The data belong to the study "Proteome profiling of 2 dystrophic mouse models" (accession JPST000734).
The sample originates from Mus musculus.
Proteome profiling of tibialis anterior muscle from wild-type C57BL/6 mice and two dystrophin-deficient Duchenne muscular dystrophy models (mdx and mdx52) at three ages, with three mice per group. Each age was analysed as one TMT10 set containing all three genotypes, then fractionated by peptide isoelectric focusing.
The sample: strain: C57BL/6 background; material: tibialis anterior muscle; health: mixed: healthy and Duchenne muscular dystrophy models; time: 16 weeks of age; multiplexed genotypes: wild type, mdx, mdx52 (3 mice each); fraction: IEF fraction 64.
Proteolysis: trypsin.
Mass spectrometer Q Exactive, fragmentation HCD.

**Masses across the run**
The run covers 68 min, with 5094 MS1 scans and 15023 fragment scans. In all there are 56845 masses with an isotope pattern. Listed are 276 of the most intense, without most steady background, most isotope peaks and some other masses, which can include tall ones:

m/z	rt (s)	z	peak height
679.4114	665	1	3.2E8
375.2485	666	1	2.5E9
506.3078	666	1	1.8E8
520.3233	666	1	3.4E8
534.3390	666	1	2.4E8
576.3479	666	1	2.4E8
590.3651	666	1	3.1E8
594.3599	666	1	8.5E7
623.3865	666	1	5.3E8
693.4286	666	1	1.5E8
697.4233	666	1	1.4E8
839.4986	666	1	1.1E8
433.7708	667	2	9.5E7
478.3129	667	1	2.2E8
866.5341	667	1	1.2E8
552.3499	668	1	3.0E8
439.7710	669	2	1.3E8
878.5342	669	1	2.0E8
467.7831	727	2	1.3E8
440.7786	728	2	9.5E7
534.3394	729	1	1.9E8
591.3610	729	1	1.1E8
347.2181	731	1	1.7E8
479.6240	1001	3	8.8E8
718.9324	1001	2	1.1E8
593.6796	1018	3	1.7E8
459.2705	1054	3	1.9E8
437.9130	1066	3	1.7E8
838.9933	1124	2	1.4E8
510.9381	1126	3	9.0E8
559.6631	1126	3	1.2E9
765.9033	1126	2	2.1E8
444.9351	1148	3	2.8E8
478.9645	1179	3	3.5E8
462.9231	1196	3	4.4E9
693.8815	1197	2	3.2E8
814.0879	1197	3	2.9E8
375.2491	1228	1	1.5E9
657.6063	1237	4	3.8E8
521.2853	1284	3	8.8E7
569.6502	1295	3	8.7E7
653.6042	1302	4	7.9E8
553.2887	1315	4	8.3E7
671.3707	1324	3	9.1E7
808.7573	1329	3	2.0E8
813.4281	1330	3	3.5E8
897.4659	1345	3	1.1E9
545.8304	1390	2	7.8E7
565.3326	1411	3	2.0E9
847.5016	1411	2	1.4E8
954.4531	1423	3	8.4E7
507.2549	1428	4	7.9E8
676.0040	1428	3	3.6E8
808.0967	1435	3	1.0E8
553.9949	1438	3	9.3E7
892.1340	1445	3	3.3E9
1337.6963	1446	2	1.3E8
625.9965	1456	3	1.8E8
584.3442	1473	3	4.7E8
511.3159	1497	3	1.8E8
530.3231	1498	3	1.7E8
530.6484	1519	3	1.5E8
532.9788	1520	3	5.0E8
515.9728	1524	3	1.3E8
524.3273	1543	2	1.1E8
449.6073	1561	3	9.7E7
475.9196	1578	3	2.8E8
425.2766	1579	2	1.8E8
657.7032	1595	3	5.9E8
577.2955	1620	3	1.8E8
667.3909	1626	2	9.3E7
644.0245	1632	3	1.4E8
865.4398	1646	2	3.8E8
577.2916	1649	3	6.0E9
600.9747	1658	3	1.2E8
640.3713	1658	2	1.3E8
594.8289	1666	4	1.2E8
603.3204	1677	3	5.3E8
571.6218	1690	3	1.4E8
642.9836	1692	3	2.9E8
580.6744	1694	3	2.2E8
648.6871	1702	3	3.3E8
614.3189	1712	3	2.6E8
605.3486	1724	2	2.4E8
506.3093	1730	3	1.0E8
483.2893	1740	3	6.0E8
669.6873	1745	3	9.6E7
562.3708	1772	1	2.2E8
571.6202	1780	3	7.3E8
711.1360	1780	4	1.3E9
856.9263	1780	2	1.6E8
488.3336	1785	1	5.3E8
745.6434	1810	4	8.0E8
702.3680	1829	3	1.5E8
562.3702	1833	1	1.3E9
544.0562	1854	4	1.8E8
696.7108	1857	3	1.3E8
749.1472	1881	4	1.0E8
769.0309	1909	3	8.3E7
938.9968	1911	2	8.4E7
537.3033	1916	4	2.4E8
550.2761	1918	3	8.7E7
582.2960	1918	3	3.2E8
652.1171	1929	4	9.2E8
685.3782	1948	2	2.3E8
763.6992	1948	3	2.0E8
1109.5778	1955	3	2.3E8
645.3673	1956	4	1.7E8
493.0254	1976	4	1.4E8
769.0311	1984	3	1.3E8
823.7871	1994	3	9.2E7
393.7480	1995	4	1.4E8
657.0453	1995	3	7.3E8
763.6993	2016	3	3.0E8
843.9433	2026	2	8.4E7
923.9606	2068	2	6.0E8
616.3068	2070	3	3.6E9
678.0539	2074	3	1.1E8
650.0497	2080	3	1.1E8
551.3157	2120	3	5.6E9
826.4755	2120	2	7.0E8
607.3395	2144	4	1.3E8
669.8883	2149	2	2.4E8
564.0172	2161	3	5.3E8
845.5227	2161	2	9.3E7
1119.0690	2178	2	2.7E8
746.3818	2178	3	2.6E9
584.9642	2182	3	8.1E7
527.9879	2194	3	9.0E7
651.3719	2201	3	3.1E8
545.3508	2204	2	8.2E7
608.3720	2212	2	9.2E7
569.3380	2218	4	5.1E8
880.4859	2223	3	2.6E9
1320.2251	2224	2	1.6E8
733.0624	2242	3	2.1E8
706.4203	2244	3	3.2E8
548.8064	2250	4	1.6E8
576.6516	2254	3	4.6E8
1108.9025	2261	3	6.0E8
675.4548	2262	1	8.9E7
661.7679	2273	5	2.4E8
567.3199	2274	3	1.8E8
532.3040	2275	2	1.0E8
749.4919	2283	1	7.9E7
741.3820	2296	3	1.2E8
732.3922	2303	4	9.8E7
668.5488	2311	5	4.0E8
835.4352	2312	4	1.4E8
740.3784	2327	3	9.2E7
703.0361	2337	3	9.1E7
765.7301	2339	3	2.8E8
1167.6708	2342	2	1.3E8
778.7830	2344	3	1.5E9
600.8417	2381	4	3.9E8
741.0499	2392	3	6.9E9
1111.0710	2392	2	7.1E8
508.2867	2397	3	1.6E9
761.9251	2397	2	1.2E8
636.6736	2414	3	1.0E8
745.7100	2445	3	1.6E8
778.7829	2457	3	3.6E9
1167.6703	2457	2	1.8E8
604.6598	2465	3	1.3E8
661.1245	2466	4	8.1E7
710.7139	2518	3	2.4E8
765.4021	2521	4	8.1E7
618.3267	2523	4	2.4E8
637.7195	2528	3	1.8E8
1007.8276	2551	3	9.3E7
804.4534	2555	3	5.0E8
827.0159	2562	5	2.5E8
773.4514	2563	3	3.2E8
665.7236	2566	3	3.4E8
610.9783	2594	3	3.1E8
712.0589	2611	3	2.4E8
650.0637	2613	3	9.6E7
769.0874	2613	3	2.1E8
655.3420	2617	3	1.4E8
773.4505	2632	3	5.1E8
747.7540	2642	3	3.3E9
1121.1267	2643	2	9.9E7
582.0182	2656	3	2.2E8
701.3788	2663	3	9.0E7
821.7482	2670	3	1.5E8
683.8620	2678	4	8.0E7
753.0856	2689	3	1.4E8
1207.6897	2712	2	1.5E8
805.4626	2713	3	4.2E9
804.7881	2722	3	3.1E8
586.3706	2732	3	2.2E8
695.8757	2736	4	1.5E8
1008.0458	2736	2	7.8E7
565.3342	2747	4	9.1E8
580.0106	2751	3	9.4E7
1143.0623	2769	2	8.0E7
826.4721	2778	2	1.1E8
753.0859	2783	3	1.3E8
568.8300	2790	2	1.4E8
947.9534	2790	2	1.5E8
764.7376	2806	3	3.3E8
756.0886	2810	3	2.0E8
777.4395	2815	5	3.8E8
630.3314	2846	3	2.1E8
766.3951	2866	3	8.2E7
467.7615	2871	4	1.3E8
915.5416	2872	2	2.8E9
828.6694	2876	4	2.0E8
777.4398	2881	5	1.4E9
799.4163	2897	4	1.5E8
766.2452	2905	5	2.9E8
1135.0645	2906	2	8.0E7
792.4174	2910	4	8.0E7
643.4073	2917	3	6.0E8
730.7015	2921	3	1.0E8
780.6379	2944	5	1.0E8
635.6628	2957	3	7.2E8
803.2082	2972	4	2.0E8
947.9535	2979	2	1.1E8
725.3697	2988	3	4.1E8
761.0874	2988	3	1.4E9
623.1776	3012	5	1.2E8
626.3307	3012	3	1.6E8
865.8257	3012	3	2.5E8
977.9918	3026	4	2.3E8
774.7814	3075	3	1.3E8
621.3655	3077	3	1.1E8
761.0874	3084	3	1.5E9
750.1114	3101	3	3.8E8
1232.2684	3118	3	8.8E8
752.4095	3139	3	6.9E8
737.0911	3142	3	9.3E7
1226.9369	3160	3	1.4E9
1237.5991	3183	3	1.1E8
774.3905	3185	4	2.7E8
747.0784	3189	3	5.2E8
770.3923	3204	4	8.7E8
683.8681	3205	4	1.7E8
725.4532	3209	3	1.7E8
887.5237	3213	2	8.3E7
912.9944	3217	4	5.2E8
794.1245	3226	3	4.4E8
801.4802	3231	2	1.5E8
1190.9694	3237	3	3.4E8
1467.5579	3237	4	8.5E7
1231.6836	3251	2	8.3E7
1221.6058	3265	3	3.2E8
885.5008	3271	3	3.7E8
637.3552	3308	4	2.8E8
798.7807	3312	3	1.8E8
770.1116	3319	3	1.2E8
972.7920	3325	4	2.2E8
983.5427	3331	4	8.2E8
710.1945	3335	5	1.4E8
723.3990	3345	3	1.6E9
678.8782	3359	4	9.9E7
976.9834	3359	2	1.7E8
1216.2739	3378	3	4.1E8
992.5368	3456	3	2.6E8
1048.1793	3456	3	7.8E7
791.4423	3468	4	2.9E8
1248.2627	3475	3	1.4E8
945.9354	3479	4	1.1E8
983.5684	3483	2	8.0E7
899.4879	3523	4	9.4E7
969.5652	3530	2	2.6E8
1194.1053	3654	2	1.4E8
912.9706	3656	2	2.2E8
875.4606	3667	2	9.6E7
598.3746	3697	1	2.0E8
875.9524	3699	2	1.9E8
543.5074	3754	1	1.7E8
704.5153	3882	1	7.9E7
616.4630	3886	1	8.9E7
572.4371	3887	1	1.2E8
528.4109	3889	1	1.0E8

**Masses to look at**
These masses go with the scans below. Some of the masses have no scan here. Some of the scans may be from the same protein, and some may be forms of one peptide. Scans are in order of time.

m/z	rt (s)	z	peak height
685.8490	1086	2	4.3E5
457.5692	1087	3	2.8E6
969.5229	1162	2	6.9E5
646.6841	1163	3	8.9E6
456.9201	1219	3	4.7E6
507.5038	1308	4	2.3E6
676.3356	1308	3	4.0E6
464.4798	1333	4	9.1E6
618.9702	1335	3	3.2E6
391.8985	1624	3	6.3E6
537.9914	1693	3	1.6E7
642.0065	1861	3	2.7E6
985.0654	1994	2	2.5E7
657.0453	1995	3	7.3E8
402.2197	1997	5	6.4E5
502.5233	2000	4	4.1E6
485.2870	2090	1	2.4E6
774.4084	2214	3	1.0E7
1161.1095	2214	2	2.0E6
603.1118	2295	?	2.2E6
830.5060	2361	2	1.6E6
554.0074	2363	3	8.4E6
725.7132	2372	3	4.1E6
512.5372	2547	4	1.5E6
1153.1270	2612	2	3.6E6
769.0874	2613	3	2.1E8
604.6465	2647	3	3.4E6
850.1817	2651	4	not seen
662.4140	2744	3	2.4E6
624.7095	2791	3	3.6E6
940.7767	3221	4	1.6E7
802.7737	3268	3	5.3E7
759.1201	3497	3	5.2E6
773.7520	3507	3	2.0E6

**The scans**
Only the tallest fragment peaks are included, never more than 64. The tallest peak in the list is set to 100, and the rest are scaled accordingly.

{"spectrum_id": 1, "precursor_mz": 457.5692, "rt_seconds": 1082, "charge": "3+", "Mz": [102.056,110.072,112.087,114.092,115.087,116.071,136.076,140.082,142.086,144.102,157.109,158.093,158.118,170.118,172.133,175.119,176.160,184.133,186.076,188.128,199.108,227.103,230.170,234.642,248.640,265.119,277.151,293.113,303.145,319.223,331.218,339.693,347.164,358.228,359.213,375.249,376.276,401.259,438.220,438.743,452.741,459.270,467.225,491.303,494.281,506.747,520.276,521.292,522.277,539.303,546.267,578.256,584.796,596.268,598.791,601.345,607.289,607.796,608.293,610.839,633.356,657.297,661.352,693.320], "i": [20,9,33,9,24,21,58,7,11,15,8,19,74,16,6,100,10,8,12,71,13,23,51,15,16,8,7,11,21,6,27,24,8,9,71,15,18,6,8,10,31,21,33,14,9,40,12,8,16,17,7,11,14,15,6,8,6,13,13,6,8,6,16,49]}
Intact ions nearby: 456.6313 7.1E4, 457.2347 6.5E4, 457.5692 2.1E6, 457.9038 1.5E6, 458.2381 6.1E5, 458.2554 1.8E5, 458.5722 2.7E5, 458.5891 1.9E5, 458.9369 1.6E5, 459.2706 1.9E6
Putative peptide: (+229.16)-EYRPEYER (very high)
Protein: GPN-loop GTPase 1 (Gpn1, Q8VCE2)
Assignments: 102.06 imm E | 112.09 imm R-NH3 | 136.08 imm Y | 157.11 y1-H2O | 158.09 y1-NH3 | 175.12 y1 | 199.11 int. PE-CO | 227.10 int. PE | 230.17 intact tag | 265.12 int. EY-CO | 293.11 int. EY | 331.22 a1 | 339.69 b3 2+ | 347.16 y5 2+ | 359.21 b1 | 452.74 b5 2+ | 467.23 y3 | 494.28 a2 | 506.75 y7 2+ | 522.28 b2 | 546.27 int. YRPE | 578.26 y4-H2O | 596.27 y4 | 598.79 b7 2+ | 661.35 b3-NH3 | 693.32 y5

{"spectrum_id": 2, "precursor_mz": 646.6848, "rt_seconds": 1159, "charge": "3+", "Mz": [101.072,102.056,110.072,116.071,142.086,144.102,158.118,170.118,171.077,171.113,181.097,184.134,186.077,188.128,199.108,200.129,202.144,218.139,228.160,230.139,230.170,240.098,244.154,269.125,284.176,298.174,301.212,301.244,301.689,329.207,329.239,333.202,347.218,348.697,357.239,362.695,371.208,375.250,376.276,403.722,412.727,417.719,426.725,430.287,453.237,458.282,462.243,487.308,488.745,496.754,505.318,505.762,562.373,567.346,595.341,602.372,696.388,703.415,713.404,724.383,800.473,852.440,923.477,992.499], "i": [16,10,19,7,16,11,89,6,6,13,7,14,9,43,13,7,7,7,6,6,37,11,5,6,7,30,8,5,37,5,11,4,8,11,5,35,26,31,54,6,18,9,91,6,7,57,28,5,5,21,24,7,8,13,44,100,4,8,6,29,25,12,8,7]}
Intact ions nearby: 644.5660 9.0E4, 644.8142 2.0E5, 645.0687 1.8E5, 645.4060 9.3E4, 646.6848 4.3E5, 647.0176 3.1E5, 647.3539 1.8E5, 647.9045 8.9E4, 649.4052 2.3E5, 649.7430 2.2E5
Putative peptide: (+229.16)-VEHEQASQPTPEK(+229.16) (very high)
Protein: Dystrobrevin alpha (Dtna, Q9D2N4)
Assignments: 101.07 imm Q | 102.06 imm E | 110.07 imm H | 171.11 int. PT-CO | 181.10 int. PT-H2O | 199.11 int. PT | 230.17 intact tag | 244.15 y2-H2O 2+ | 298.17 b3 2+ | 301.24 a1 | 301.69 y3 2+ | 329.24 b1 | 362.70 b4 2+ | 376.28 y1 | 417.72 b5-H2O 2+ | 426.73 b5 2+ | 430.29 a2 | 453.24 b6-H2O 2+ | 458.28 b2 | 462.24 b6 2+ | 487.31 y2-H2O | 496.75 b7-H2O 2+ | 505.32 y2 | 505.76 b7 2+ | 567.35 a3 | 595.34 b3 | 602.37 y3 | 696.39 a4 | 703.42 y4 | 724.38 b4 | 800.47 y5 | 852.44 b5 | 923.48 b6 | 992.50 b7-H2O

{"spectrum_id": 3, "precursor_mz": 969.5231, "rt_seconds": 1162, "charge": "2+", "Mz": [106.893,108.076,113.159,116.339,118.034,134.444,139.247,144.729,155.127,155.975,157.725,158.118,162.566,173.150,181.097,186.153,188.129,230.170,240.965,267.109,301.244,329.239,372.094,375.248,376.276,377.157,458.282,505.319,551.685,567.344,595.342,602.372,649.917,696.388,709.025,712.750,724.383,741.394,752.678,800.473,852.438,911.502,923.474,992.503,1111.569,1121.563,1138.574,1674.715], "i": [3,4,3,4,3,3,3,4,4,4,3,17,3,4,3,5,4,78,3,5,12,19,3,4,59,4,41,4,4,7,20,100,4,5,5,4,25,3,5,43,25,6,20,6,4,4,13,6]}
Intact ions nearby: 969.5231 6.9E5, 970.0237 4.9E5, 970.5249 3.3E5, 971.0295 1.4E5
Same neutral mass as scan 2, in a different charge state and at about the same time. Recurring here: that scan's b3, b4, b5, b6, y1, y2, y3 and y5.
Putative peptide: (+229.16)-VEHEQASQPTPEK(+229.16) (very high)
Protein: Dystrobrevin alpha (Dtna, Q9D2N4)
Assignments: 230.17 intact tag | 267.11 int. EH | 301.24 a1 | 329.24 b1 | 376.28 y1 | 458.28 b2 | 505.32 y2 | 567.34 a3 | 595.34 b3 | 602.37 y3 | 696.39 a4 | 724.38 b4 | 800.47 y5 | 852.44 b5 | 911.50 y6-NH3 | 923.47 b6 | 992.50 b7-H2O | 1138.57 b8

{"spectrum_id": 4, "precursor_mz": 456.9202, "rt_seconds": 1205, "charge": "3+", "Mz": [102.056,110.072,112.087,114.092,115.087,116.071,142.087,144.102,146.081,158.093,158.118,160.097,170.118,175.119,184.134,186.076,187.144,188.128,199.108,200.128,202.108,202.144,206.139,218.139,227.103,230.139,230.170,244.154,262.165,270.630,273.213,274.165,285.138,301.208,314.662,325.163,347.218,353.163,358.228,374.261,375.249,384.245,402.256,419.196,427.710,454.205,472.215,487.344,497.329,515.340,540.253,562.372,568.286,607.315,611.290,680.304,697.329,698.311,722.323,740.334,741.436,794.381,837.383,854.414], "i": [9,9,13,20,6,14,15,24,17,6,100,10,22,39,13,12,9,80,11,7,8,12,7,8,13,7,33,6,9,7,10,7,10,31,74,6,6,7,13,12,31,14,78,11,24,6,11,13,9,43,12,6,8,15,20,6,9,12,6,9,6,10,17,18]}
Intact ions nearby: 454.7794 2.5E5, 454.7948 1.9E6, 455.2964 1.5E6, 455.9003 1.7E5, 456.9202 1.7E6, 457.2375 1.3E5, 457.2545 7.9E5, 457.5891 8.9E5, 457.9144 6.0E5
Putative peptide: (+229.16)-ATLPEAD(-18.01)RER (moderate); or (+229.16)-ATLPEADRE(-18.01)R (very low)
The doubt is over which residue is modified.
Protein: Alpha-actinin-3 (Actn3, O88990)
Assignments (top candidate): 102.06 imm E | 112.09 imm R-NH3 | 158.09 y1-NH3 | 175.12 y1 | 199.11 int. PE-CO | 227.10 int. PE | 230.17 intact tag | 270.63 y4-NH3 2+ | 273.21 a1 | 301.21 b1 | 314.66 y5 2+ | 325.16 int. AD(-18.01)R | 374.26 a2 | 384.25 b2-H2O | 402.26 b2 | 419.20 y7-NH3 2+ | 427.71 y7 2+ | 454.21 int. EAD(-18.01)R | 487.34 a3 | 497.33 b3-H2O | 515.34 b3 | 540.25 y4-NH3 | 611.29 y5-NH3 | 680.30 int. PEAD(-18.01)RE | 740.33 y6-NH3 | 741.44 b5 | 837.38 y7-NH3 | 854.41 y7

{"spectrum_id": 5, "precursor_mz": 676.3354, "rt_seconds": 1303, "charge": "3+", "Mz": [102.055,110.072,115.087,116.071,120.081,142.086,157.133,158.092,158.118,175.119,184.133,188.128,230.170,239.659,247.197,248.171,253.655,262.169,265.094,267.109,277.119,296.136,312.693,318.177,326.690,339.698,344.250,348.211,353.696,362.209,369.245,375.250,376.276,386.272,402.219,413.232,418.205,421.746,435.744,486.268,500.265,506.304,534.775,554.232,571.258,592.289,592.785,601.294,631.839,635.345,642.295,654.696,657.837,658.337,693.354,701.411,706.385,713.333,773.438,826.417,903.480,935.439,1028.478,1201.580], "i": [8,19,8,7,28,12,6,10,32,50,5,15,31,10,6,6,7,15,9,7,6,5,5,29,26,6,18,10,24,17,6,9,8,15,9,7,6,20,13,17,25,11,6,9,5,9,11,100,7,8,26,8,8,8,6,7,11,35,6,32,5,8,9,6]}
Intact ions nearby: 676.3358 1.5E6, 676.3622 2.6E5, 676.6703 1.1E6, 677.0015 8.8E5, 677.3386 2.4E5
Putative peptide: (+229.16)-RHEAFESDLAAH(+15.99)QDR (high)
Protein: Alpha-actinin-3 (Actn3, O88990)
Assignments: 102.06 imm E | 110.07 imm H | 120.08 imm F | 158.09 y1-NH3 | 175.12 y1 | 230.17 intact tag | 253.66 b2-NH3 2+ | 262.17 b2 2+ | 267.11 int. HE | 277.12 int. FE | 296.14 int. AAH(+15.99) | 318.18 b3-NH3 2+ | 326.69 b3 2+ | 353.70 b4-NH3 2+ | 362.21 b4 2+ | 386.27 b1 | 418.21 y3 | 435.74 b5 2+ | 500.27 b6 2+ | 506.30 b2-NH3 | 534.78 b7-H2O 2+ | 554.23 y4-NH3 | 571.26 y4 | 592.29 b8-H2O 2+ | 592.79 b8-NH3 2+ | 601.29 b8 2+ | 635.35 b3-NH3 | 642.30 y5 | 657.84 b9 2+ | 658.34 b9 2+ M+1 | 693.35 b10 2+ | 706.39 b4-NH3 | 713.33 y6 | 826.42 y7 | 1028.48 y9 | 1201.58 b8

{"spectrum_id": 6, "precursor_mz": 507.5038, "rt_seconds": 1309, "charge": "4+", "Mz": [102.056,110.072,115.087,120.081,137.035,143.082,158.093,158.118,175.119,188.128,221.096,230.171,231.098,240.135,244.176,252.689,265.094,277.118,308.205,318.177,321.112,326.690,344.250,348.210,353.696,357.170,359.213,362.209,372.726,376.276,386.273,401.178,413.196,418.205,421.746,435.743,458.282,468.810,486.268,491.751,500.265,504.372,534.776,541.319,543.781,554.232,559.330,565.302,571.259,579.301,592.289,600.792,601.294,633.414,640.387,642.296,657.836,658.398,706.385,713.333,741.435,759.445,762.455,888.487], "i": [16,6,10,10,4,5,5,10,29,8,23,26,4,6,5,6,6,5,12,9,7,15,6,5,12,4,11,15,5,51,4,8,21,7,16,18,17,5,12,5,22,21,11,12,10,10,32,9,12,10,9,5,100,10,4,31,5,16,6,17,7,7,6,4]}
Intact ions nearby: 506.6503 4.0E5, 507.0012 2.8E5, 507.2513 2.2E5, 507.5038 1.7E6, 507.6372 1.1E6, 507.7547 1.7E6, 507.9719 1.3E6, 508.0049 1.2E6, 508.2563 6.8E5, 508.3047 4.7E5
The same neutral mass as scan 5, in a different charge state and at about the same time. The peaks in common include scan 5's b6 2+, b8 2+, b9 2+, y1, y3, y4, y5 and y6.
Putative peptide: (+229.16)-RHEAFESDLAAH(+15.99)QDR (high)
Protein: Alpha-actinin-3 (Actn3, O88990)
Assignments: 102.06 imm E | 110.07 imm H | 115.09 int. AA-CO | 120.08 imm F | 143.08 int. AA | 158.09 y1-NH3 | 175.12 y1 | 230.17 intact tag | 277.12 int. FE | 318.18 b3-NH3 2+ | 326.69 b3 2+ | 353.70 b4-NH3 2+ | 357.17 y6 2+ | 362.21 b4 2+ | 386.27 b1 | 401.18 y3-NH3 | 418.21 y3 | 435.74 b5 2+ | 491.75 b6-NH3 2+ | 500.27 b6 2+ | 534.78 b7-H2O 2+ | 543.78 b7 2+ | 554.23 y4-NH3 | 571.26 y4 | 592.29 b8-H2O 2+ | 601.29 b8 2+ | 642.30 y5 | 657.84 b9 2+ | 706.39 b4-NH3 | 713.33 y6

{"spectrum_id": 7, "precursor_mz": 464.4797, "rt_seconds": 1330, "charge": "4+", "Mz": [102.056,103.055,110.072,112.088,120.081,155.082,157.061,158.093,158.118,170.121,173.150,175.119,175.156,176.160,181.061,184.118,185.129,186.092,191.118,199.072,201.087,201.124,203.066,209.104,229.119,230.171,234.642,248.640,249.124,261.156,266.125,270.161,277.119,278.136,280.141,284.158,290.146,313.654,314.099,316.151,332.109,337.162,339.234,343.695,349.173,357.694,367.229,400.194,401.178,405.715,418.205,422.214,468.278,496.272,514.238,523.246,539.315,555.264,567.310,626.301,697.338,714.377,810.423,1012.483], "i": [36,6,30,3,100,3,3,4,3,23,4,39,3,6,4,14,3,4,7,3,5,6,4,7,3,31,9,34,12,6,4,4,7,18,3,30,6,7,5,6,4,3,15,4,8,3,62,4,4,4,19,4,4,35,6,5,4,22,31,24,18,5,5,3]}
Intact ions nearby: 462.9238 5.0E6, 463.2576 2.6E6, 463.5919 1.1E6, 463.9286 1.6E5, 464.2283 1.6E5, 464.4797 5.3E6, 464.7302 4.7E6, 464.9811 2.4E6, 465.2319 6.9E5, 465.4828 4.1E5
Putative peptide: (+229.16)-HEAFESDLAAHQDR (very high)
Protein: Alpha-actinin-3 (Actn3, O88990) (or a close relative)
Assignments: 102.06 imm E | 110.07 imm H | 112.09 imm R-NH3 | 120.08 imm F | 158.09 y1-NH3 | 175.12 y1 | 184.12 b1 2+ | 185.13 int. LA | 201.09 int. EA | 201.12 int. DL-CO | 203.07 int. SD | 209.10 int. AH | 229.12 int. DL | 230.17 intact tag | 248.64 b2 2+ | 249.12 int. FE-CO | 266.13 int. HQ | 277.12 int. FE | 278.14 y4 2+ | 280.14 int. AAH | 284.16 b3 2+ | 290.15 y2 | 313.65 y5 2+ | 314.10 int. ESD-H2O | 316.15 int. SDL | 332.11 int. ESD | 337.16 int. AHQ | 339.23 a1 | 349.17 y6 2+ | 357.69 b4 2+ | 367.23 b1 | 400.19 y3-H2O | 401.18 y3-NH3 | 405.72 y7 2+ | 418.21 y3 | 422.21 b5 2+ | 468.28 a2 | 496.27 b2 | 514.24 b7-H2O 2+ | 523.25 b7 2+ | 539.32 a3 | 555.26 y4 | 567.31 b3 | 626.30 y5 | 697.34 y6 | 714.38 b4 | 810.42 y7 | 1012.48 y9

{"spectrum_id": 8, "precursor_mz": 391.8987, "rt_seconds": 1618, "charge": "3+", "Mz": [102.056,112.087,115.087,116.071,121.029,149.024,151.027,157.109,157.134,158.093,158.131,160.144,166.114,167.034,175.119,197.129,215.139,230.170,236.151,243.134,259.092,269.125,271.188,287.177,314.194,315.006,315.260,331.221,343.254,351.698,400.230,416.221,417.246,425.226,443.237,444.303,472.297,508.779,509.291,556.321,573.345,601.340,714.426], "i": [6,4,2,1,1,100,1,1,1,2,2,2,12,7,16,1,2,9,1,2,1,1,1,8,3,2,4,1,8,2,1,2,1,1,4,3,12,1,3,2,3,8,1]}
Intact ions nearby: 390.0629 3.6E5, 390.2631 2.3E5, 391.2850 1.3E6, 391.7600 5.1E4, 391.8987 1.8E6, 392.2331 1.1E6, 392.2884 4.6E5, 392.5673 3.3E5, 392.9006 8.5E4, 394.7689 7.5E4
Putative peptide: (+229.16)-LEELERR (low); or (+229.16)-IEELERR (low)
I/L variants: identical fragment masses.
Protein: Structural maintenance of chromosomes protein 2 (Smc2, Q8CG48) (or a close relative)
Assignments (top candidate): 102.06 imm E | 112.09 imm R-NH3 | 157.11 y1-H2O | 158.09 y1-NH3 | 166.11 y2 2+ | 175.12 y1 | 230.17 intact tag | 287.18 y4 2+ | 314.19 y2-NH3 | 315.26 a1 | 331.22 y2 | 343.25 b1 | 351.70 y5 2+ | 416.22 y6 2+ | 443.24 y3-NH3 | 444.30 a2 | 472.30 b2 | 556.32 y4-NH3 | 573.35 y4 | 601.34 b3 | 714.43 b4

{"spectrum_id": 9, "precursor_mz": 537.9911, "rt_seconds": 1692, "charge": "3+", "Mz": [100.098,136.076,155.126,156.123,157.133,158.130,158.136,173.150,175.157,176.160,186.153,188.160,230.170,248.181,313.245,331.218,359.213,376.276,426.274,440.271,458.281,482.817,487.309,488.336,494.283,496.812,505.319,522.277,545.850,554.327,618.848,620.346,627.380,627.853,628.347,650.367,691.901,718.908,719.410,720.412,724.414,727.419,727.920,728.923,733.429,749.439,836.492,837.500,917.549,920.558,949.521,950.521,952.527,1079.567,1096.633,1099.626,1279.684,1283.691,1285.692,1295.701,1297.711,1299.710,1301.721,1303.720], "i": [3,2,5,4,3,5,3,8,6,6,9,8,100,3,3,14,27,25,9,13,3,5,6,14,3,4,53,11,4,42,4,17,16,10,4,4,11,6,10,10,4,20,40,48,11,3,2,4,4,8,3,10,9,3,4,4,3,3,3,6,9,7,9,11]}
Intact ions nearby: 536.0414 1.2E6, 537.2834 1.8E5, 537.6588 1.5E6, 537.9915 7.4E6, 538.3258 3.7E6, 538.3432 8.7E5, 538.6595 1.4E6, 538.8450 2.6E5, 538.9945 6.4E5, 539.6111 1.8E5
Putative peptide: (+229.16)-EYK(+229.16)IDEK(+229.16) (very high)
Protein: UV excision repair protein RAD23 homolog B (Rad23b, P54728)
Assignments: 136.08 imm Y | 230.17 intact tag | 331.22 a1 | 359.21 b1 | 376.28 y1 | 440.27 b3 2+ | 487.31 y2-H2O | 494.28 a2 | 496.81 b4 2+ | 505.32 y2 | 522.28 b2 | 545.85 y5 2+ | 554.33 b5 2+ | 618.85 b6 2+ | 620.35 y3 | 627.38 y6 2+ | 733.43 y4 | 749.44 int. YK(+229.16)ID

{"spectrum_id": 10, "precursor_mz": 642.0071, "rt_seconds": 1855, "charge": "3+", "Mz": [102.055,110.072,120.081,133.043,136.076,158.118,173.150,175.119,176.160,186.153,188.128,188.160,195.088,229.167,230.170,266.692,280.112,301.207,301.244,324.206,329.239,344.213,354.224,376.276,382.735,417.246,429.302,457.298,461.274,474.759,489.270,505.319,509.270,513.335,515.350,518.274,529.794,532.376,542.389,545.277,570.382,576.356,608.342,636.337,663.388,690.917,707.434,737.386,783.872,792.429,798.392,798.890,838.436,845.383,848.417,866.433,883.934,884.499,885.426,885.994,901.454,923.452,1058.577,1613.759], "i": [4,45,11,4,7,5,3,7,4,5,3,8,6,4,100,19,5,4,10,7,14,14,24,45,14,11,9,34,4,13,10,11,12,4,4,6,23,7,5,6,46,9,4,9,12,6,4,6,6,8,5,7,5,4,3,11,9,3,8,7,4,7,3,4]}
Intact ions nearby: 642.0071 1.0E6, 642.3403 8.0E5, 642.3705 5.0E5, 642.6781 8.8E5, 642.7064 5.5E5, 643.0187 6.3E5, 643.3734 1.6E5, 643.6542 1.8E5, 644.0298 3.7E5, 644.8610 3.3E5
Putative peptide: (+229.16)-VC(+57.02)FTEGPQEDRK(+229.16) (very high)
Protein: Cardiac-enriched FHL2-interacting protein (CEFIP, D3Z1D3)
Assignments: 102.06 imm E | 120.08 imm F | 133.04 imm C(cam) | 230.17 intact tag | 266.69 y2 2+ | 301.24 a1 | 324.21 y3 2+ | 329.24 b1 | 376.28 y1 | 461.27 a2 | 489.27 b2 | 515.35 y2-NH3 | 529.79 y7 2+ | 532.38 y2 | 608.34 a3 | 636.34 b3 | 737.39 b4 | 798.39 y11 2+ | 798.89 y11 2+ M+1 | 838.44 a5 | 848.42 b5-H2O | 866.43 b5 | 923.45 b6 | 1058.58 y7

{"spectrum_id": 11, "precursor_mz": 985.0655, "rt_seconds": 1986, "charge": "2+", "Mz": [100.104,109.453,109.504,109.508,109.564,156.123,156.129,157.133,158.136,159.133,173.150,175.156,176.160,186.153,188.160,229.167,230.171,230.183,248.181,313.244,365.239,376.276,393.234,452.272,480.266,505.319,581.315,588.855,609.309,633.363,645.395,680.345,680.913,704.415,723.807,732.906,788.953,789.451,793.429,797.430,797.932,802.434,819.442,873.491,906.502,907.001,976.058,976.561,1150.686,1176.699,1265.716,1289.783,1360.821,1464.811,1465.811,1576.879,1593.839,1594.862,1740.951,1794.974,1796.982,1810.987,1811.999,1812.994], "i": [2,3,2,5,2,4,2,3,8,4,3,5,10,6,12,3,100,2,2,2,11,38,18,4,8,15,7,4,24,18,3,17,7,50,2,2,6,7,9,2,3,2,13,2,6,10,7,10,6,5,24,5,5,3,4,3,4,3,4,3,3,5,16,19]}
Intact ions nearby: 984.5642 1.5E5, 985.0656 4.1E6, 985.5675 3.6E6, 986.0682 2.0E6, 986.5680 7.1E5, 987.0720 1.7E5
Putative peptide: (+229.16)-YSEALK(+229.16)DAQEK(+229.16) (very high)
Protein: Tropomyosin alpha-1 chain (Tpm1, P58771) (or a close relative)
Assignments: 230.17 intact tag | 365.24 a1 | 376.28 y1 | 393.23 b1 | 452.27 a2 | 480.27 b2 | 505.32 y2 | 581.32 a3 | 588.86 y6 2+ | 609.31 b3 | 633.36 b7 2+ | 645.40 y7 2+ | 680.35 b4 | 680.91 y8 2+ | 704.42 y4 | 732.91 b9 2+ | 788.95 y10 2+ | 789.45 y10 2+ M+1 | 793.43 b5 | 797.43 b10 2+ | 797.93 b10 2+ M+1 | 819.44 y5 | 976.06 p-H2O 2+ | 976.56 p-H2O 2+ M+1 | 1150.69 b6 | 1176.70 y6 | 1265.72 b7 | 1289.78 y7 | 1360.82 y8 | 1464.81 b9 | 1465.81 b9 M+1 | 1593.84 b10

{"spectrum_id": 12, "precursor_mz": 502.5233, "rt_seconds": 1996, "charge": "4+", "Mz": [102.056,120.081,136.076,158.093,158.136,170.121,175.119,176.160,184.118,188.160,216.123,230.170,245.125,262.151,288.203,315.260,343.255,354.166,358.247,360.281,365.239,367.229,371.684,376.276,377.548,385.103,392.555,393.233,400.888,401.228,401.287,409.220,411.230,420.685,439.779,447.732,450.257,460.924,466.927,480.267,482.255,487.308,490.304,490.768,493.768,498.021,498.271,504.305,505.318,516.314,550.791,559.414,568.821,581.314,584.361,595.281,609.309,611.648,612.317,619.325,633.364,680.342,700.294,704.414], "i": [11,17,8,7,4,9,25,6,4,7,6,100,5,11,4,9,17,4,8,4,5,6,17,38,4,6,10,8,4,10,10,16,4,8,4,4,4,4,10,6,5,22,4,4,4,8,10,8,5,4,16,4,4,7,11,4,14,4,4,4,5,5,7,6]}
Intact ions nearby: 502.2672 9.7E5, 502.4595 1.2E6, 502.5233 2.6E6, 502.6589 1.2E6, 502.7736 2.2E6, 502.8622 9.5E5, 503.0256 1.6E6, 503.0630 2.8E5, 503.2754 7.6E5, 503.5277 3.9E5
Compared with scan 11, the neutral mass is about 37.95 Da heavier. Recurring here: that scan's b1, b2, b3, b4, b7 2+ and y1.
Putative peptide: (+229.16)-YSEALK(+229.16)DAQEK(+229.16) with a calcium ion in place of two protons (+37.947 Da); the site is not settled (high)
Protein: Tropomyosin alpha-1 chain (Tpm1, P58771) (or a close relative)
Assignments: 102.06 imm E | 136.08 imm Y | 230.17 intact tag | 365.24 a1 | 371.68 y4 2+ | 376.28 y1 | 393.23 b1 | 420.69 y5-NH3 2+ | 466.93 y8 3+ | 480.27 b2 | 498.02 p-H2O 4+ | 498.27 p-NH3 4+ | 581.31 a3 | 609.31 b3 | 633.36 b7 2+ | 680.34 b4

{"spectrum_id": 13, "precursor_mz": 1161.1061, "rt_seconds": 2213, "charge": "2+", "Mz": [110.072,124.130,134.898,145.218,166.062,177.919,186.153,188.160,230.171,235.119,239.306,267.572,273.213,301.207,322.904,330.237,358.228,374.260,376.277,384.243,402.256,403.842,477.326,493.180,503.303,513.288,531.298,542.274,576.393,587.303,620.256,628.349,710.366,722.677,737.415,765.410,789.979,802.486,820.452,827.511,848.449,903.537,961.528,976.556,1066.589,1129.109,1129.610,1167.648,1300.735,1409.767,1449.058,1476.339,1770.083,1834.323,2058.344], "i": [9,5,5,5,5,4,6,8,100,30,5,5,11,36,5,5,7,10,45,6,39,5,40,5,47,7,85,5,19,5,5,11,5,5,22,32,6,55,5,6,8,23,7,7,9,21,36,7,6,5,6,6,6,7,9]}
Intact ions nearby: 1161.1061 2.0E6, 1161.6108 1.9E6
Putative peptide: (+229.16)-ATEPHM(+15.99)LETYTPEVTK(+229.16) (very high)
Protein: Exportin-7 (Xpo7, Q9EPK7)
Assignments: 110.07 imm H | 230.17 intact tag | 235.12 int. PH | 273.21 a1 | 301.21 b1 | 374.26 a2 | 376.28 y1 | 384.24 b2-H2O | 402.26 b2 | 477.33 y2 | 503.30 a3 | 513.29 b3-H2O | 531.30 b3 | 576.39 y3 | 628.35 b4 | 737.42 a5 | 765.41 b5 | 802.49 y5 | 848.45 b6-CH4SO | 903.54 y6 | 961.53 b7-CH4SO | 1066.59 y7 | 1129.11 p-CH4SO 2+ | 1129.61 p-CH4SO 2+ M+1 | 1167.65 y8 | 1409.77 y10

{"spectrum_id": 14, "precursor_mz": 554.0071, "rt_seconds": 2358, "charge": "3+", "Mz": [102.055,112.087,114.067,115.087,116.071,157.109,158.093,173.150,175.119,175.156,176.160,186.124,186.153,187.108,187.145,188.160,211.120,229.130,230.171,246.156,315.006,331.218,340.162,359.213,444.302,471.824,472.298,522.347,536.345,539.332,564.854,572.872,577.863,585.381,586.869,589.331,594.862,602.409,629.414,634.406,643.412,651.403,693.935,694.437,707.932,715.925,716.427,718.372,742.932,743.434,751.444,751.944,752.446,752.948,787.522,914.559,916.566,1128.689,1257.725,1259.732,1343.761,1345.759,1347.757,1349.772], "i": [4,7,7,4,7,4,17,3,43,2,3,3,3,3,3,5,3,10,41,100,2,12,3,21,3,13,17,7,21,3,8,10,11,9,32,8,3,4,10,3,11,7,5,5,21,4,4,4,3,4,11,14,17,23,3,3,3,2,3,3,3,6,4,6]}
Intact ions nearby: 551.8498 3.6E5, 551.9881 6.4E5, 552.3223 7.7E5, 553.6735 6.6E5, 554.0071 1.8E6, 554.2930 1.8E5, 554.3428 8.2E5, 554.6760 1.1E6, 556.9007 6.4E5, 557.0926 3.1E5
Putative peptide: (+229.16)-ELLK(+229.16)ETIEAR (very high)
Protein: Ribosome-releasing factor 2, mitochondrial (Gfm2, Q8R2Q4)
Assignments: 102.06 imm E | 112.09 imm R-NH3 | 157.11 y1-H2O | 158.09 y1-NH3 | 175.12 y1 | 229.13 y2-NH3 | 230.17 intact tag | 246.16 y2 | 331.22 a1 | 359.21 b1 | 444.30 a2 | 471.82 b4 2+ | 472.30 b2 | 536.35 b5 2+ | 577.86 b6-H2O 2+ | 585.38 b3 | 586.87 b6 2+ | 589.33 y5 | 594.86 y8 2+ | 634.41 b7-H2O 2+ | 643.41 b7 2+ | 651.40 y9 2+ | 707.93 b8 2+ | 718.37 y6

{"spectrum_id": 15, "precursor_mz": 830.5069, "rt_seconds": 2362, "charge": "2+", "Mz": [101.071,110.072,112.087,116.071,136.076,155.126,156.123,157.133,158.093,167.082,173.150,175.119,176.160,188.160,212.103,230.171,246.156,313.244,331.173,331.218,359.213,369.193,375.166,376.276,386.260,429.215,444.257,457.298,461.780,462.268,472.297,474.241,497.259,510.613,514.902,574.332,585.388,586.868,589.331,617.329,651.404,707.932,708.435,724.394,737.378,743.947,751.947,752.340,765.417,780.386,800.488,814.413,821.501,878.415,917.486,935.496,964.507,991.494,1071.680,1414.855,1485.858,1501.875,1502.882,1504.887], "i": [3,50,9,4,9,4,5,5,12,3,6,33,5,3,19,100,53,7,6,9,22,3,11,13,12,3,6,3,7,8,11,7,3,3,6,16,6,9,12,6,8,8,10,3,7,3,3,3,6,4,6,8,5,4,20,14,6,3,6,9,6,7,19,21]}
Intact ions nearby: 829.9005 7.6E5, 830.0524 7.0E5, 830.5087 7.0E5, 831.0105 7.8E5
Same neutral mass as scan 14, at another charge and at about the same time. Recurring here: that scan's b2, b3, b6 2+, b8 2+, y1, y2, y5 and y9 2+.
Putative peptide: (+229.16)-ELLK(+229.16)ETIEAR (very high)
Protein: Ribosome-releasing factor 2, mitochondrial (Gfm2, Q8R2Q4)
Assignments: 112.09 imm R-NH3 | 158.09 y1-NH3 | 175.12 y1 | 230.17 intact tag | 246.16 y2 | 331.22 a1 | 359.21 b1 | 472.30 b2 | 585.39 b3 | 586.87 b6 2+ | 589.33 y5 | 651.40 y9 2+ | 707.93 b8 2+ | 708.44 b8 2+ M+1 | 821.50 p-H2O 2+ | 1071.68 b5 | 1414.86 b8

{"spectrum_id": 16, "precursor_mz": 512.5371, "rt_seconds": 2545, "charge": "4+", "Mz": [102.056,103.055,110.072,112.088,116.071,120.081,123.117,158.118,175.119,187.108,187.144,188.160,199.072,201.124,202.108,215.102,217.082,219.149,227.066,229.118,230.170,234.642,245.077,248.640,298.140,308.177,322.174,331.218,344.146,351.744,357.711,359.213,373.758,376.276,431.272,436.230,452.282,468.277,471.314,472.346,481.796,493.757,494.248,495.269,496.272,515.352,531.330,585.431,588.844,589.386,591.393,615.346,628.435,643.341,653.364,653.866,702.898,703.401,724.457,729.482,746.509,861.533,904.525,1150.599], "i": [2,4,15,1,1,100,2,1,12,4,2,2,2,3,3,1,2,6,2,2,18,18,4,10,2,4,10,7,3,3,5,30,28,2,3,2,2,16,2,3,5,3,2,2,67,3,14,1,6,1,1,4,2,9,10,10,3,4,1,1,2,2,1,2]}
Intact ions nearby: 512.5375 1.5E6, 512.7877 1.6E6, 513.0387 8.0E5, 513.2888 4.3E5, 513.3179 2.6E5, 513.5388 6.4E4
Putative peptide: (+229.16)-EHFVEDVTDTLK(+229.16)R (very high)
Protein: Arf-GAP with Rho-GAP domain, ANK repeat and PH domain-containing protein 3 (Arap3, Q8R5G7)
Assignments: 102.06 imm E | 110.07 imm H | 112.09 imm R-NH3 | 120.08 imm F | 175.12 y1 | 187.11 int. DV-CO | 199.07 int. TD-H2O | 201.12 int. VT | 215.10 int. DV | 217.08 int. TD | 227.07 int. ED-H2O | 229.12 int. VE | 230.17 intact tag | 245.08 int. ED | 248.64 b2 2+ | 322.17 b3 2+ | 331.22 a1 | 344.15 int. VED | 359.21 b1 | 373.76 y4 2+ | 431.27 y5 2+ | 436.23 b5 2+ | 468.28 a2 | 481.80 y6 2+ | 496.27 b2 | 515.35 y2-NH3 | 531.33 y7 2+ | 588.84 y8 2+ | 615.35 a3 | 628.44 y3-NH3 | 643.34 b3 | 653.36 y9 2+ | 653.87 y9 2+ M+1 | 702.90 y10 2+ | 703.40 y10 2+ M+1 | 729.48 y4-NH3 | 746.51 y4 | 861.53 y5

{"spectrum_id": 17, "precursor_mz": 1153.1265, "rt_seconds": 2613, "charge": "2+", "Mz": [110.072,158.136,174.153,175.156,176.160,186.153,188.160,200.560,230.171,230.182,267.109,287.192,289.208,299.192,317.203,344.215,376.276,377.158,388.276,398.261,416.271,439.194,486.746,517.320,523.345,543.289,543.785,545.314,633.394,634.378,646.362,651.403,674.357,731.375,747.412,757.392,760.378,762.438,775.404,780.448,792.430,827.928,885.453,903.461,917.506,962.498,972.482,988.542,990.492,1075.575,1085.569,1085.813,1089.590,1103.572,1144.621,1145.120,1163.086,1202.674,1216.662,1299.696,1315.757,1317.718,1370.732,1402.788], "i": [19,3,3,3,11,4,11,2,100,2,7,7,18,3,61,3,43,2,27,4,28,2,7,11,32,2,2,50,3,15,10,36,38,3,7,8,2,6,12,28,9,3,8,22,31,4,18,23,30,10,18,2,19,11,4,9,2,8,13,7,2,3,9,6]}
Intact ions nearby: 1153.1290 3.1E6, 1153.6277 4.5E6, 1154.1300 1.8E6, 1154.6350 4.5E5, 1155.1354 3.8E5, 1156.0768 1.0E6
Putative peptide: (+229.16)-SVEETQSLLTAHEQFK(+229.16) (very high)
Protein: Alpha-actinin-3 (Actn3, O88990)
Assignments: 110.07 imm H | 230.17 intact tag | 267.11 int. HE | 289.21 a1 | 317.20 b1 | 376.28 y1 | 388.28 a2 | 398.26 b2-H2O | 416.27 b2 | 439.19 int. TAHE | 517.32 a3 | 523.35 y2 | 545.31 b3 | 633.39 y3-H2O | 634.38 y3-NH3 | 646.36 a4 | 651.40 y3 | 674.36 b4 | 747.41 a5 | 757.39 b5-H2O | 762.44 y4-H2O | 775.40 b5 | 780.45 y4 | 827.93 b13 2+ | 885.45 b6-H2O | 903.46 b6 | 917.51 y5 | 962.50 a7 | 972.48 b7-H2O | 988.54 y6 | 990.49 b7 | 1085.57 b8-H2O | 1089.59 y7 | 1103.57 b8 | 1144.62 p-NH3 2+ | 1145.12 p-NH3 2+ M+1 | 1202.67 y8 | 1216.66 b9 | 1299.70 b10-H2O | 1315.76 y9 | 1317.72 b10 | 1370.73 b11-H2O | 1402.79 y10

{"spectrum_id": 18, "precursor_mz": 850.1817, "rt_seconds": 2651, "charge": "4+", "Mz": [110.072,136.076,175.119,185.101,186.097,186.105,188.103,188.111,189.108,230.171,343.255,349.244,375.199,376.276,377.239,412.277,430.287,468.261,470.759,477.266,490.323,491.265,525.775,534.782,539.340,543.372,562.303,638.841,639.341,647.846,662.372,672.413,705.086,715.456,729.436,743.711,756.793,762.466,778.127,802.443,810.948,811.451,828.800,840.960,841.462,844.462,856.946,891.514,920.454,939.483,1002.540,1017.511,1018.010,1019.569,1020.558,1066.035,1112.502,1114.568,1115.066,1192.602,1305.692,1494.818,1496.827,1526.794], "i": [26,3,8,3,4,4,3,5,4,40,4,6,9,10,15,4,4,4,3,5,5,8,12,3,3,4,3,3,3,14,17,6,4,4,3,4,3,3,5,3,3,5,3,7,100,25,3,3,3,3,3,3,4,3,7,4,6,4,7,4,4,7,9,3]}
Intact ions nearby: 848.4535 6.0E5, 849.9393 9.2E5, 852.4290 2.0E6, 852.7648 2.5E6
Putative peptide: (+229.16)-LSLEGDHSTPPSAYGSVK(+229.16)PYTNFDAER isolated at M+1 (moderate)
Protein: Annexin A2 (Anxa2, P07356), if the peptide is right
Assignments: 110.07 imm H | 136.08 imm Y | 175.12 y1 | 188.10 y3 2+ | 230.17 intact tag | 343.26 b1 | 375.20 y3 | 412.28 b2-H2O | 430.29 b2 | 491.27 b7 2+ | 525.78 b8-H2O 2+ | 534.78 b8 2+ | 543.37 b3 | 672.41 b4 | 729.44 b5 | 844.46 b6 | 856.95 y13 2+ | 1017.51 y16 2+ | 1018.01 y16 2+ M+1 | 1066.04 y17 2+ | 1112.50 y9 | 1114.57 y18 2+ | 1115.07 y18 2+ M+1

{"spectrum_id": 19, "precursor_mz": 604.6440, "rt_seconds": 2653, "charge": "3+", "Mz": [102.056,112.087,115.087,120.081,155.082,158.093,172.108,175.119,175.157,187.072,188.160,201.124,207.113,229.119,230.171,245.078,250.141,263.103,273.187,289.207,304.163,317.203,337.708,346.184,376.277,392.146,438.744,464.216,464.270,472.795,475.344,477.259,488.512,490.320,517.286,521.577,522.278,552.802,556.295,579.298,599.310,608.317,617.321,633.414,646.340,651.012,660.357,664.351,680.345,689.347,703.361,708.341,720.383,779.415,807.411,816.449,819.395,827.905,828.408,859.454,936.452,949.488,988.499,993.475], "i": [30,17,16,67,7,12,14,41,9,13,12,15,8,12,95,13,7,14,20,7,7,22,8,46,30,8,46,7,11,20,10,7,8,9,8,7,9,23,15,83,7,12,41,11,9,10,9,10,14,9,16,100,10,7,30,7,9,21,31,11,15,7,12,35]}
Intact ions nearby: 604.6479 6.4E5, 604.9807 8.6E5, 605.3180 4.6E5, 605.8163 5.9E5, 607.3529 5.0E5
Putative peptide: (+229.16)-SFDEVEGVFGR(+14.02)GGGR (high)
Protein: GRB10-interacting GYF protein 2 (Gigyf2, Q6Y7W8)
Assignments: 102.06 imm E | 112.09 imm R-NH3 | 120.08 imm F | 158.09 y1-NH3 | 175.12 y1 | 187.07 int. EG | 201.12 int. EV-CO | 229.12 int. EV | 230.17 intact tag | 245.08 int. DE | 250.14 y5-NH3 2+ | 263.10 int. FD | 289.21 a1 | 304.16 int. GVF | 317.20 b1 | 346.18 y4 | 392.15 int. FDE | 438.74 y9 2+ | 464.27 b2 | 552.80 y11 2+ | 556.30 y6-NH3 | 579.30 b3 | 608.32 y12-H2O 2+ | 617.32 y12 2+ | 680.35 a4 | 703.36 y7-NH3 | 708.34 b4 | 779.42 a5 | 807.41 b5 | 859.45 y9-NH3 | 936.45 b6 | 988.50 y10-NH3 | 993.48 b7

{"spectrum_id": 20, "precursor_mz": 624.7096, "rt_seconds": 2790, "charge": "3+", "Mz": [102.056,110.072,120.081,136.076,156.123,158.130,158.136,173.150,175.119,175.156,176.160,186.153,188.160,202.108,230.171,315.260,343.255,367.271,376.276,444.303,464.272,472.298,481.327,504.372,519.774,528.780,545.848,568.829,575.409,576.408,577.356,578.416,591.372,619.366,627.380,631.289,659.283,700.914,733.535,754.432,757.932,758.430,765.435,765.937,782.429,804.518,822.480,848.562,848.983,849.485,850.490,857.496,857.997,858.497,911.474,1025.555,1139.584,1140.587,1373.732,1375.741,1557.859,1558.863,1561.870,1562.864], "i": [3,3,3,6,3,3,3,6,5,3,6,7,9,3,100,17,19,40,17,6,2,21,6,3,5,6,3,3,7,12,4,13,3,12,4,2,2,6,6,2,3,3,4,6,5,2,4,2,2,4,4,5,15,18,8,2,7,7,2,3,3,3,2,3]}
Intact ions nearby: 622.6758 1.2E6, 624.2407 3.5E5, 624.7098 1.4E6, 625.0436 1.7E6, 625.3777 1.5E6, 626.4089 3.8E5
Putative peptide: (+229.16)-IEFYELDK(+229.16)K(+229.16) (very high)
Protein: Phosphomannomutase 2 (Pmm2, Q9Z2M7)
Assignments: 102.06 imm E | 120.08 imm F | 136.08 imm Y | 230.17 intact tag | 315.26 a1 | 343.26 b1 | 367.27 y2 2+ | 376.28 y1 | 444.30 a2 | 472.30 b2 | 481.33 y4 2+ | 545.85 y5 2+ | 591.37 a3 | 619.37 b3 | 627.38 y6 2+ | 700.91 y7 2+ | 733.54 y2 | 754.43 a4 | 765.44 y8 2+ | 765.94 y8 2+ M+1 | 782.43 b4 | 848.56 y3 | 911.47 b5 | 1139.58 b7 | 1140.59 b7 M+1

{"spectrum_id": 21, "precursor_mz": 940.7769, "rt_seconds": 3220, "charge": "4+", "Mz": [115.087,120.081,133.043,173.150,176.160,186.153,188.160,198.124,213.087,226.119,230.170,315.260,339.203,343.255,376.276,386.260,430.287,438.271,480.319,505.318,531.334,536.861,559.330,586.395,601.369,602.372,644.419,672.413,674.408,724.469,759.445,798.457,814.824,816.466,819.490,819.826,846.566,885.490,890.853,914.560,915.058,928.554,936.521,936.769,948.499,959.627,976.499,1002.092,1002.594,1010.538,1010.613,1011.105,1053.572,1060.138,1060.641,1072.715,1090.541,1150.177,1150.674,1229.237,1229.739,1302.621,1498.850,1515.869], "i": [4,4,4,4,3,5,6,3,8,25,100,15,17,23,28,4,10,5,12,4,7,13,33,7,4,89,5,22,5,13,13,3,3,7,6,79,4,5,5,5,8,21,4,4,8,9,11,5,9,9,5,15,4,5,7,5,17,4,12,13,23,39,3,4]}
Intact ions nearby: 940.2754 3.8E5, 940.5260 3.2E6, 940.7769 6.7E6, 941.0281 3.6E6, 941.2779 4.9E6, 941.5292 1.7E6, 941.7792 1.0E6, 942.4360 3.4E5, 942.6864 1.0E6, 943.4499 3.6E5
Putative peptide: (+229.16)-ISELSGC(+57.02)NPDPQIVPFRGDYLVLK(+229.16)PEK(+229.16) isolated at M+1 (high)
Protein: L-2-hydroxyglutarate dehydrogenase, mitochondrial (L2hgdh, Q91YP0)
Assignments: 120.08 imm F | 133.04 imm C(cam) | 198.12 int. PQ-CO | 213.09 int. PD | 226.12 int. PQ | 230.17 intact tag | 315.26 a1 | 339.20 int. PQI | 343.26 b1 | 376.28 y1 | 430.29 b2 | 438.27 int. PQIV | 480.32 y4 2+ | 505.32 y2 | 531.33 a3 | 536.86 y5 2+ | 559.33 b3 | 586.40 y6 2+ | 602.37 y3 | 644.42 a4 | 672.41 b4 | 724.47 y8 2+ | 759.45 b5 | 798.46 b6-H2O | 816.47 b6 | 819.83 y17 3+ | 948.50 a7 | 959.63 y4 | 976.50 b7 | 1002.09 y13-NH3 2+ | 1002.59 y13-NH3 2+ M+1 | 1010.61 y13 2+ | 1011.11 y13 2+ M+1 | 1060.14 y14 2+ | 1060.64 y14 2+ M+1 | 1072.72 y5 | 1090.54 b8 | 1229.24 y17 2+ | 1229.74 y17 2+ M+1 | 1302.62 b10

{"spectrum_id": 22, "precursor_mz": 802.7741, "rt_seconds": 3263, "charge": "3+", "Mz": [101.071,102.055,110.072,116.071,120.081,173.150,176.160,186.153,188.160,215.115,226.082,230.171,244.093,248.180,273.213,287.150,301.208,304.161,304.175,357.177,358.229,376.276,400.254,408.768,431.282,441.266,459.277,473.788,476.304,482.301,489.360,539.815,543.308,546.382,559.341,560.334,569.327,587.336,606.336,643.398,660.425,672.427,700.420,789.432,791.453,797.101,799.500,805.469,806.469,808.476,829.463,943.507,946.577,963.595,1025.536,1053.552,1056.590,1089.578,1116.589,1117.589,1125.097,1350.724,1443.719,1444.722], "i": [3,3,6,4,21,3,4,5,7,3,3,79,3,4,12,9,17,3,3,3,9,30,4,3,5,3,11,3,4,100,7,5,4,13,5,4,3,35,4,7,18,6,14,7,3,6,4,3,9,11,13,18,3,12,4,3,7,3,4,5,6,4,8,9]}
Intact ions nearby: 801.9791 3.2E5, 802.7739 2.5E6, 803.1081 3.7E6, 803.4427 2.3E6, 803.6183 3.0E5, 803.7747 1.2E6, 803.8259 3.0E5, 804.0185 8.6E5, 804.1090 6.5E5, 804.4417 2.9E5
Putative peptide: (+229.16)-AGTQIENIEE(+14.02)DFRNGLK(+229.16) (low); or (+229.16)-AGTQIENIE(+14.02)EDFRNGLK(+229.16) (low)
The doubt is over which residue is modified.
Protein: Alpha-actinin-3 (Actn3, O88990) (or a close relative)
Assignments (top candidate): 101.07 imm Q | 102.06 imm E | 120.08 imm F | 226.08 int. EN-H2O | 230.17 intact tag | 244.09 int. EN | 273.21 a1 | 301.21 b1 | 304.18 int. FR | 357.18 int. IEN | 358.23 b2 | 376.28 y1 | 400.25 y5-NH3 2+ | 408.77 y5 2+ | 431.28 a3 | 441.27 b3-H2O | 459.28 b3 | 473.79 y6-NH3 2+ | 482.30 y6 2+ | 489.36 y2 | 539.82 y7 2+ | 546.38 y3 | 559.34 a4 | 569.33 b4-H2O | 587.34 b4 | 643.40 y4-NH3 | 660.43 y4 | 672.43 a5 | 700.42 b5 | 789.43 y11 2+ | 797.10 p-NH3 3+ | 799.50 y5-NH3 | 829.46 b6 | 943.51 b7 | 946.58 y6-NH3 | 963.60 y6 | 1053.55 y16 2+ | 1056.59 b8 | 1350.72 y9 | 1443.72 b11 | 1444.72 b11 M+1

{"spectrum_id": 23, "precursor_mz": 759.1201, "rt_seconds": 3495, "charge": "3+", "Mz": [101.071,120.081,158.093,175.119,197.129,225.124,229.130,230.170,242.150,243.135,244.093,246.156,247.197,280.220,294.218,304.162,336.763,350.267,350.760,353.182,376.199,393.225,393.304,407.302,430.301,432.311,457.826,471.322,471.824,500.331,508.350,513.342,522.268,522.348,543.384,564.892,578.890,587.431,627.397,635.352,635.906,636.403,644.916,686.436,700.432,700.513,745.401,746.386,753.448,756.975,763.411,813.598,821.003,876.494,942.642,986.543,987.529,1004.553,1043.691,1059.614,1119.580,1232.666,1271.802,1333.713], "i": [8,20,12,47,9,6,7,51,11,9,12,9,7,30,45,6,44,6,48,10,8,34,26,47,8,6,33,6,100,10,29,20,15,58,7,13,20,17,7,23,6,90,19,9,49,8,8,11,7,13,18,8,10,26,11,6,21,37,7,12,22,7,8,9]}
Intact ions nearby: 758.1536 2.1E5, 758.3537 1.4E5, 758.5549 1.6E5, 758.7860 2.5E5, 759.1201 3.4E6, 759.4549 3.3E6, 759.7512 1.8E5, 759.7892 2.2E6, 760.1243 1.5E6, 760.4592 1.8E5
Putative peptide: (+229.16)-K(+229.16)LLETIDQLQLEFAR (very high)
Protein: Alpha-actinin-3 (Actn3, O88990)
Assignments: 101.07 imm Q | 120.08 imm F | 158.09 y1-NH3 | 175.12 y1 | 225.12 int. LE-H2O | 229.13 y2-NH3 | 230.17 intact tag | 242.15 int. QL | 243.14 int. LE | 244.09 int. DQ | 246.16 y2 | 294.22 b1 2+ | 350.76 b2 2+ | 376.20 y3-NH3 | 393.23 y3 | 407.30 b3 2+ | 471.82 b4 2+ | 513.34 b5-H2O 2+ | 522.27 y4 | 522.35 b5 2+ | 578.89 b6 2+ | 587.43 b1 | 627.40 b7-H2O 2+ | 635.35 y5 | 636.40 b7 2+ | 700.43 b8 2+ | 700.51 b2 | 745.40 y6-H2O | 746.39 y6-NH3 | 753.45 p-NH3 3+ | 756.98 b9 2+ | 763.41 y6 | 813.60 b3 | 821.00 b10 2+ | 876.49 y7 | 942.64 b4 | 986.54 y8-H2O | 987.53 y8-NH3 | 1004.55 y8 | 1043.69 b5 | 1119.58 y9 | 1232.67 y10 | 1271.80 b7 | 1333.71 y11

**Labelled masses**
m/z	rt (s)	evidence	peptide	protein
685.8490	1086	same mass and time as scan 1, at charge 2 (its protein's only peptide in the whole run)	(+229.16)-EYRPEYER	Gpn1 (rests on one peptide)
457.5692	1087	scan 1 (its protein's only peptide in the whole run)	(+229.16)-EYRPEYER	Gpn1 (rests on one peptide)
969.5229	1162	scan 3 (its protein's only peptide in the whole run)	(+229.16)-VEHEQASQPTPEK(+229.16)	Dtna (rests on one peptide)
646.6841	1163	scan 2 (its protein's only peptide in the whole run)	(+229.16)-VEHEQASQPTPEK(+229.16)	Dtna (rests on one peptide)
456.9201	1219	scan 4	(+229.16)-ATLPEAD(-18.01)RER (site uncertain)	Actn3
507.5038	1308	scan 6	(+229.16)-RHEAFESDLAAH(+15.99)QDR	Actn3
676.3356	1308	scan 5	(+229.16)-RHEAFESDLAAH(+15.99)QDR	Actn3
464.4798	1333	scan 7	(+229.16)-HEAFESDLAAHQDR	Actn3 (or a close relative)
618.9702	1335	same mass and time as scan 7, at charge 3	(+229.16)-HEAFESDLAAHQDR	Actn3 (or a close relative)
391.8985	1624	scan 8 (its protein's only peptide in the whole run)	(+229.16)-LEELERR (I or L uncertain)	Smc2 (or a close relative) (rests on one peptide)
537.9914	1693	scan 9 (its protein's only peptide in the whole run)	(+229.16)-EYK(+229.16)IDEK(+229.16)	Rad23b (rests on one peptide)
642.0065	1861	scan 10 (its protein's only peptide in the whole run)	(+229.16)-VC(+57.02)FTEGPQEDRK(+229.16)	CEFIP (rests on one peptide)
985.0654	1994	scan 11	(+229.16)-YSEALK(+229.16)DAQEK(+229.16)	Tpm1 (or a close relative)
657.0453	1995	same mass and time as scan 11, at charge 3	(+229.16)-YSEALK(+229.16)DAQEK(+229.16)	Tpm1 (or a close relative)
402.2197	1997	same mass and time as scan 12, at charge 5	(+229.16)-YSEALK(+229.16)DAQEK(+229.16) + a calcium ion in place of two protons (+37.947 Da) (site open)	Tpm1 (or a close relative)
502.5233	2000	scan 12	(+229.16)-YSEALK(+229.16)DAQEK(+229.16) with a calcium ion in place of two protons (+37.947 Da); the site is not settled	Tpm1 (or a close relative)
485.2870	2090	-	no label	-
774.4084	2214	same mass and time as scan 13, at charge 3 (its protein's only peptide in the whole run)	(+229.16)-ATEPHM(+15.99)LETYTPEVTK(+229.16)	Xpo7 (rests on one peptide)
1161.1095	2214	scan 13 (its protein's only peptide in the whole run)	(+229.16)-ATEPHM(+15.99)LETYTPEVTK(+229.16)	Xpo7 (rests on one peptide)
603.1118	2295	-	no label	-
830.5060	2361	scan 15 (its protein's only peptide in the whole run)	(+229.16)-ELLK(+229.16)ETIEAR	Gfm2 (rests on one peptide)
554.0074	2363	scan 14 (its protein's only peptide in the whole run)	(+229.16)-ELLK(+229.16)ETIEAR	Gfm2 (rests on one peptide)
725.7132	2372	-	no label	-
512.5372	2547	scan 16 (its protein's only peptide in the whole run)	(+229.16)-EHFVEDVTDTLK(+229.16)R	Arap3 (rests on one peptide)
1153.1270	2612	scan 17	(+229.16)-SVEETQSLLTAHEQFK(+229.16)	Actn3
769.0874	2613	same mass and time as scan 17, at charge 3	(+229.16)-SVEETQSLLTAHEQFK(+229.16)	Actn3
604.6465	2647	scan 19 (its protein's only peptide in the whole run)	(+229.16)-SFDEVEGVFGR(+14.02)GGGR	Gigyf2 (rests on one peptide)
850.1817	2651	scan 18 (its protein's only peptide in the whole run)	(+229.16)-LSLEGDHSTPPSAYGSVK(+229.16)PYTNFDAER isolated at M+1 (uncertain)	Anxa2, if the peptide is right (rests on one peptide)
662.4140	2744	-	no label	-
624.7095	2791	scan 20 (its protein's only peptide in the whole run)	(+229.16)-IEFYELDK(+229.16)K(+229.16)	Pmm2 (rests on one peptide)
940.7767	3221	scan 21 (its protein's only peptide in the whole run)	(+229.16)-ISELSGC(+57.02)NPDPQIVPFRGDYLVLK(+229.16)PEK(+229.16) isolated at M+1	L2hgdh (rests on one peptide)
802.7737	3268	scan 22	(+229.16)-AGTQIENIEE(+14.02)DFRNGLK(+229.16) (site uncertain)	Actn3 (or a close relative)
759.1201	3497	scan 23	(+229.16)-K(+229.16)LLETIDQLQLEFAR	Actn3
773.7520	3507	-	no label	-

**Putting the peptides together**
- Scans 4, 5, 6, 7, 17, 22 and 23: 6 peptides of Alpha-actinin-3 (Actn3, O88990). These scans cover residues 61-77, 449-463, 515-529 and 553-578 of its 900 residues. 2 of the peptides could also come from a close relative.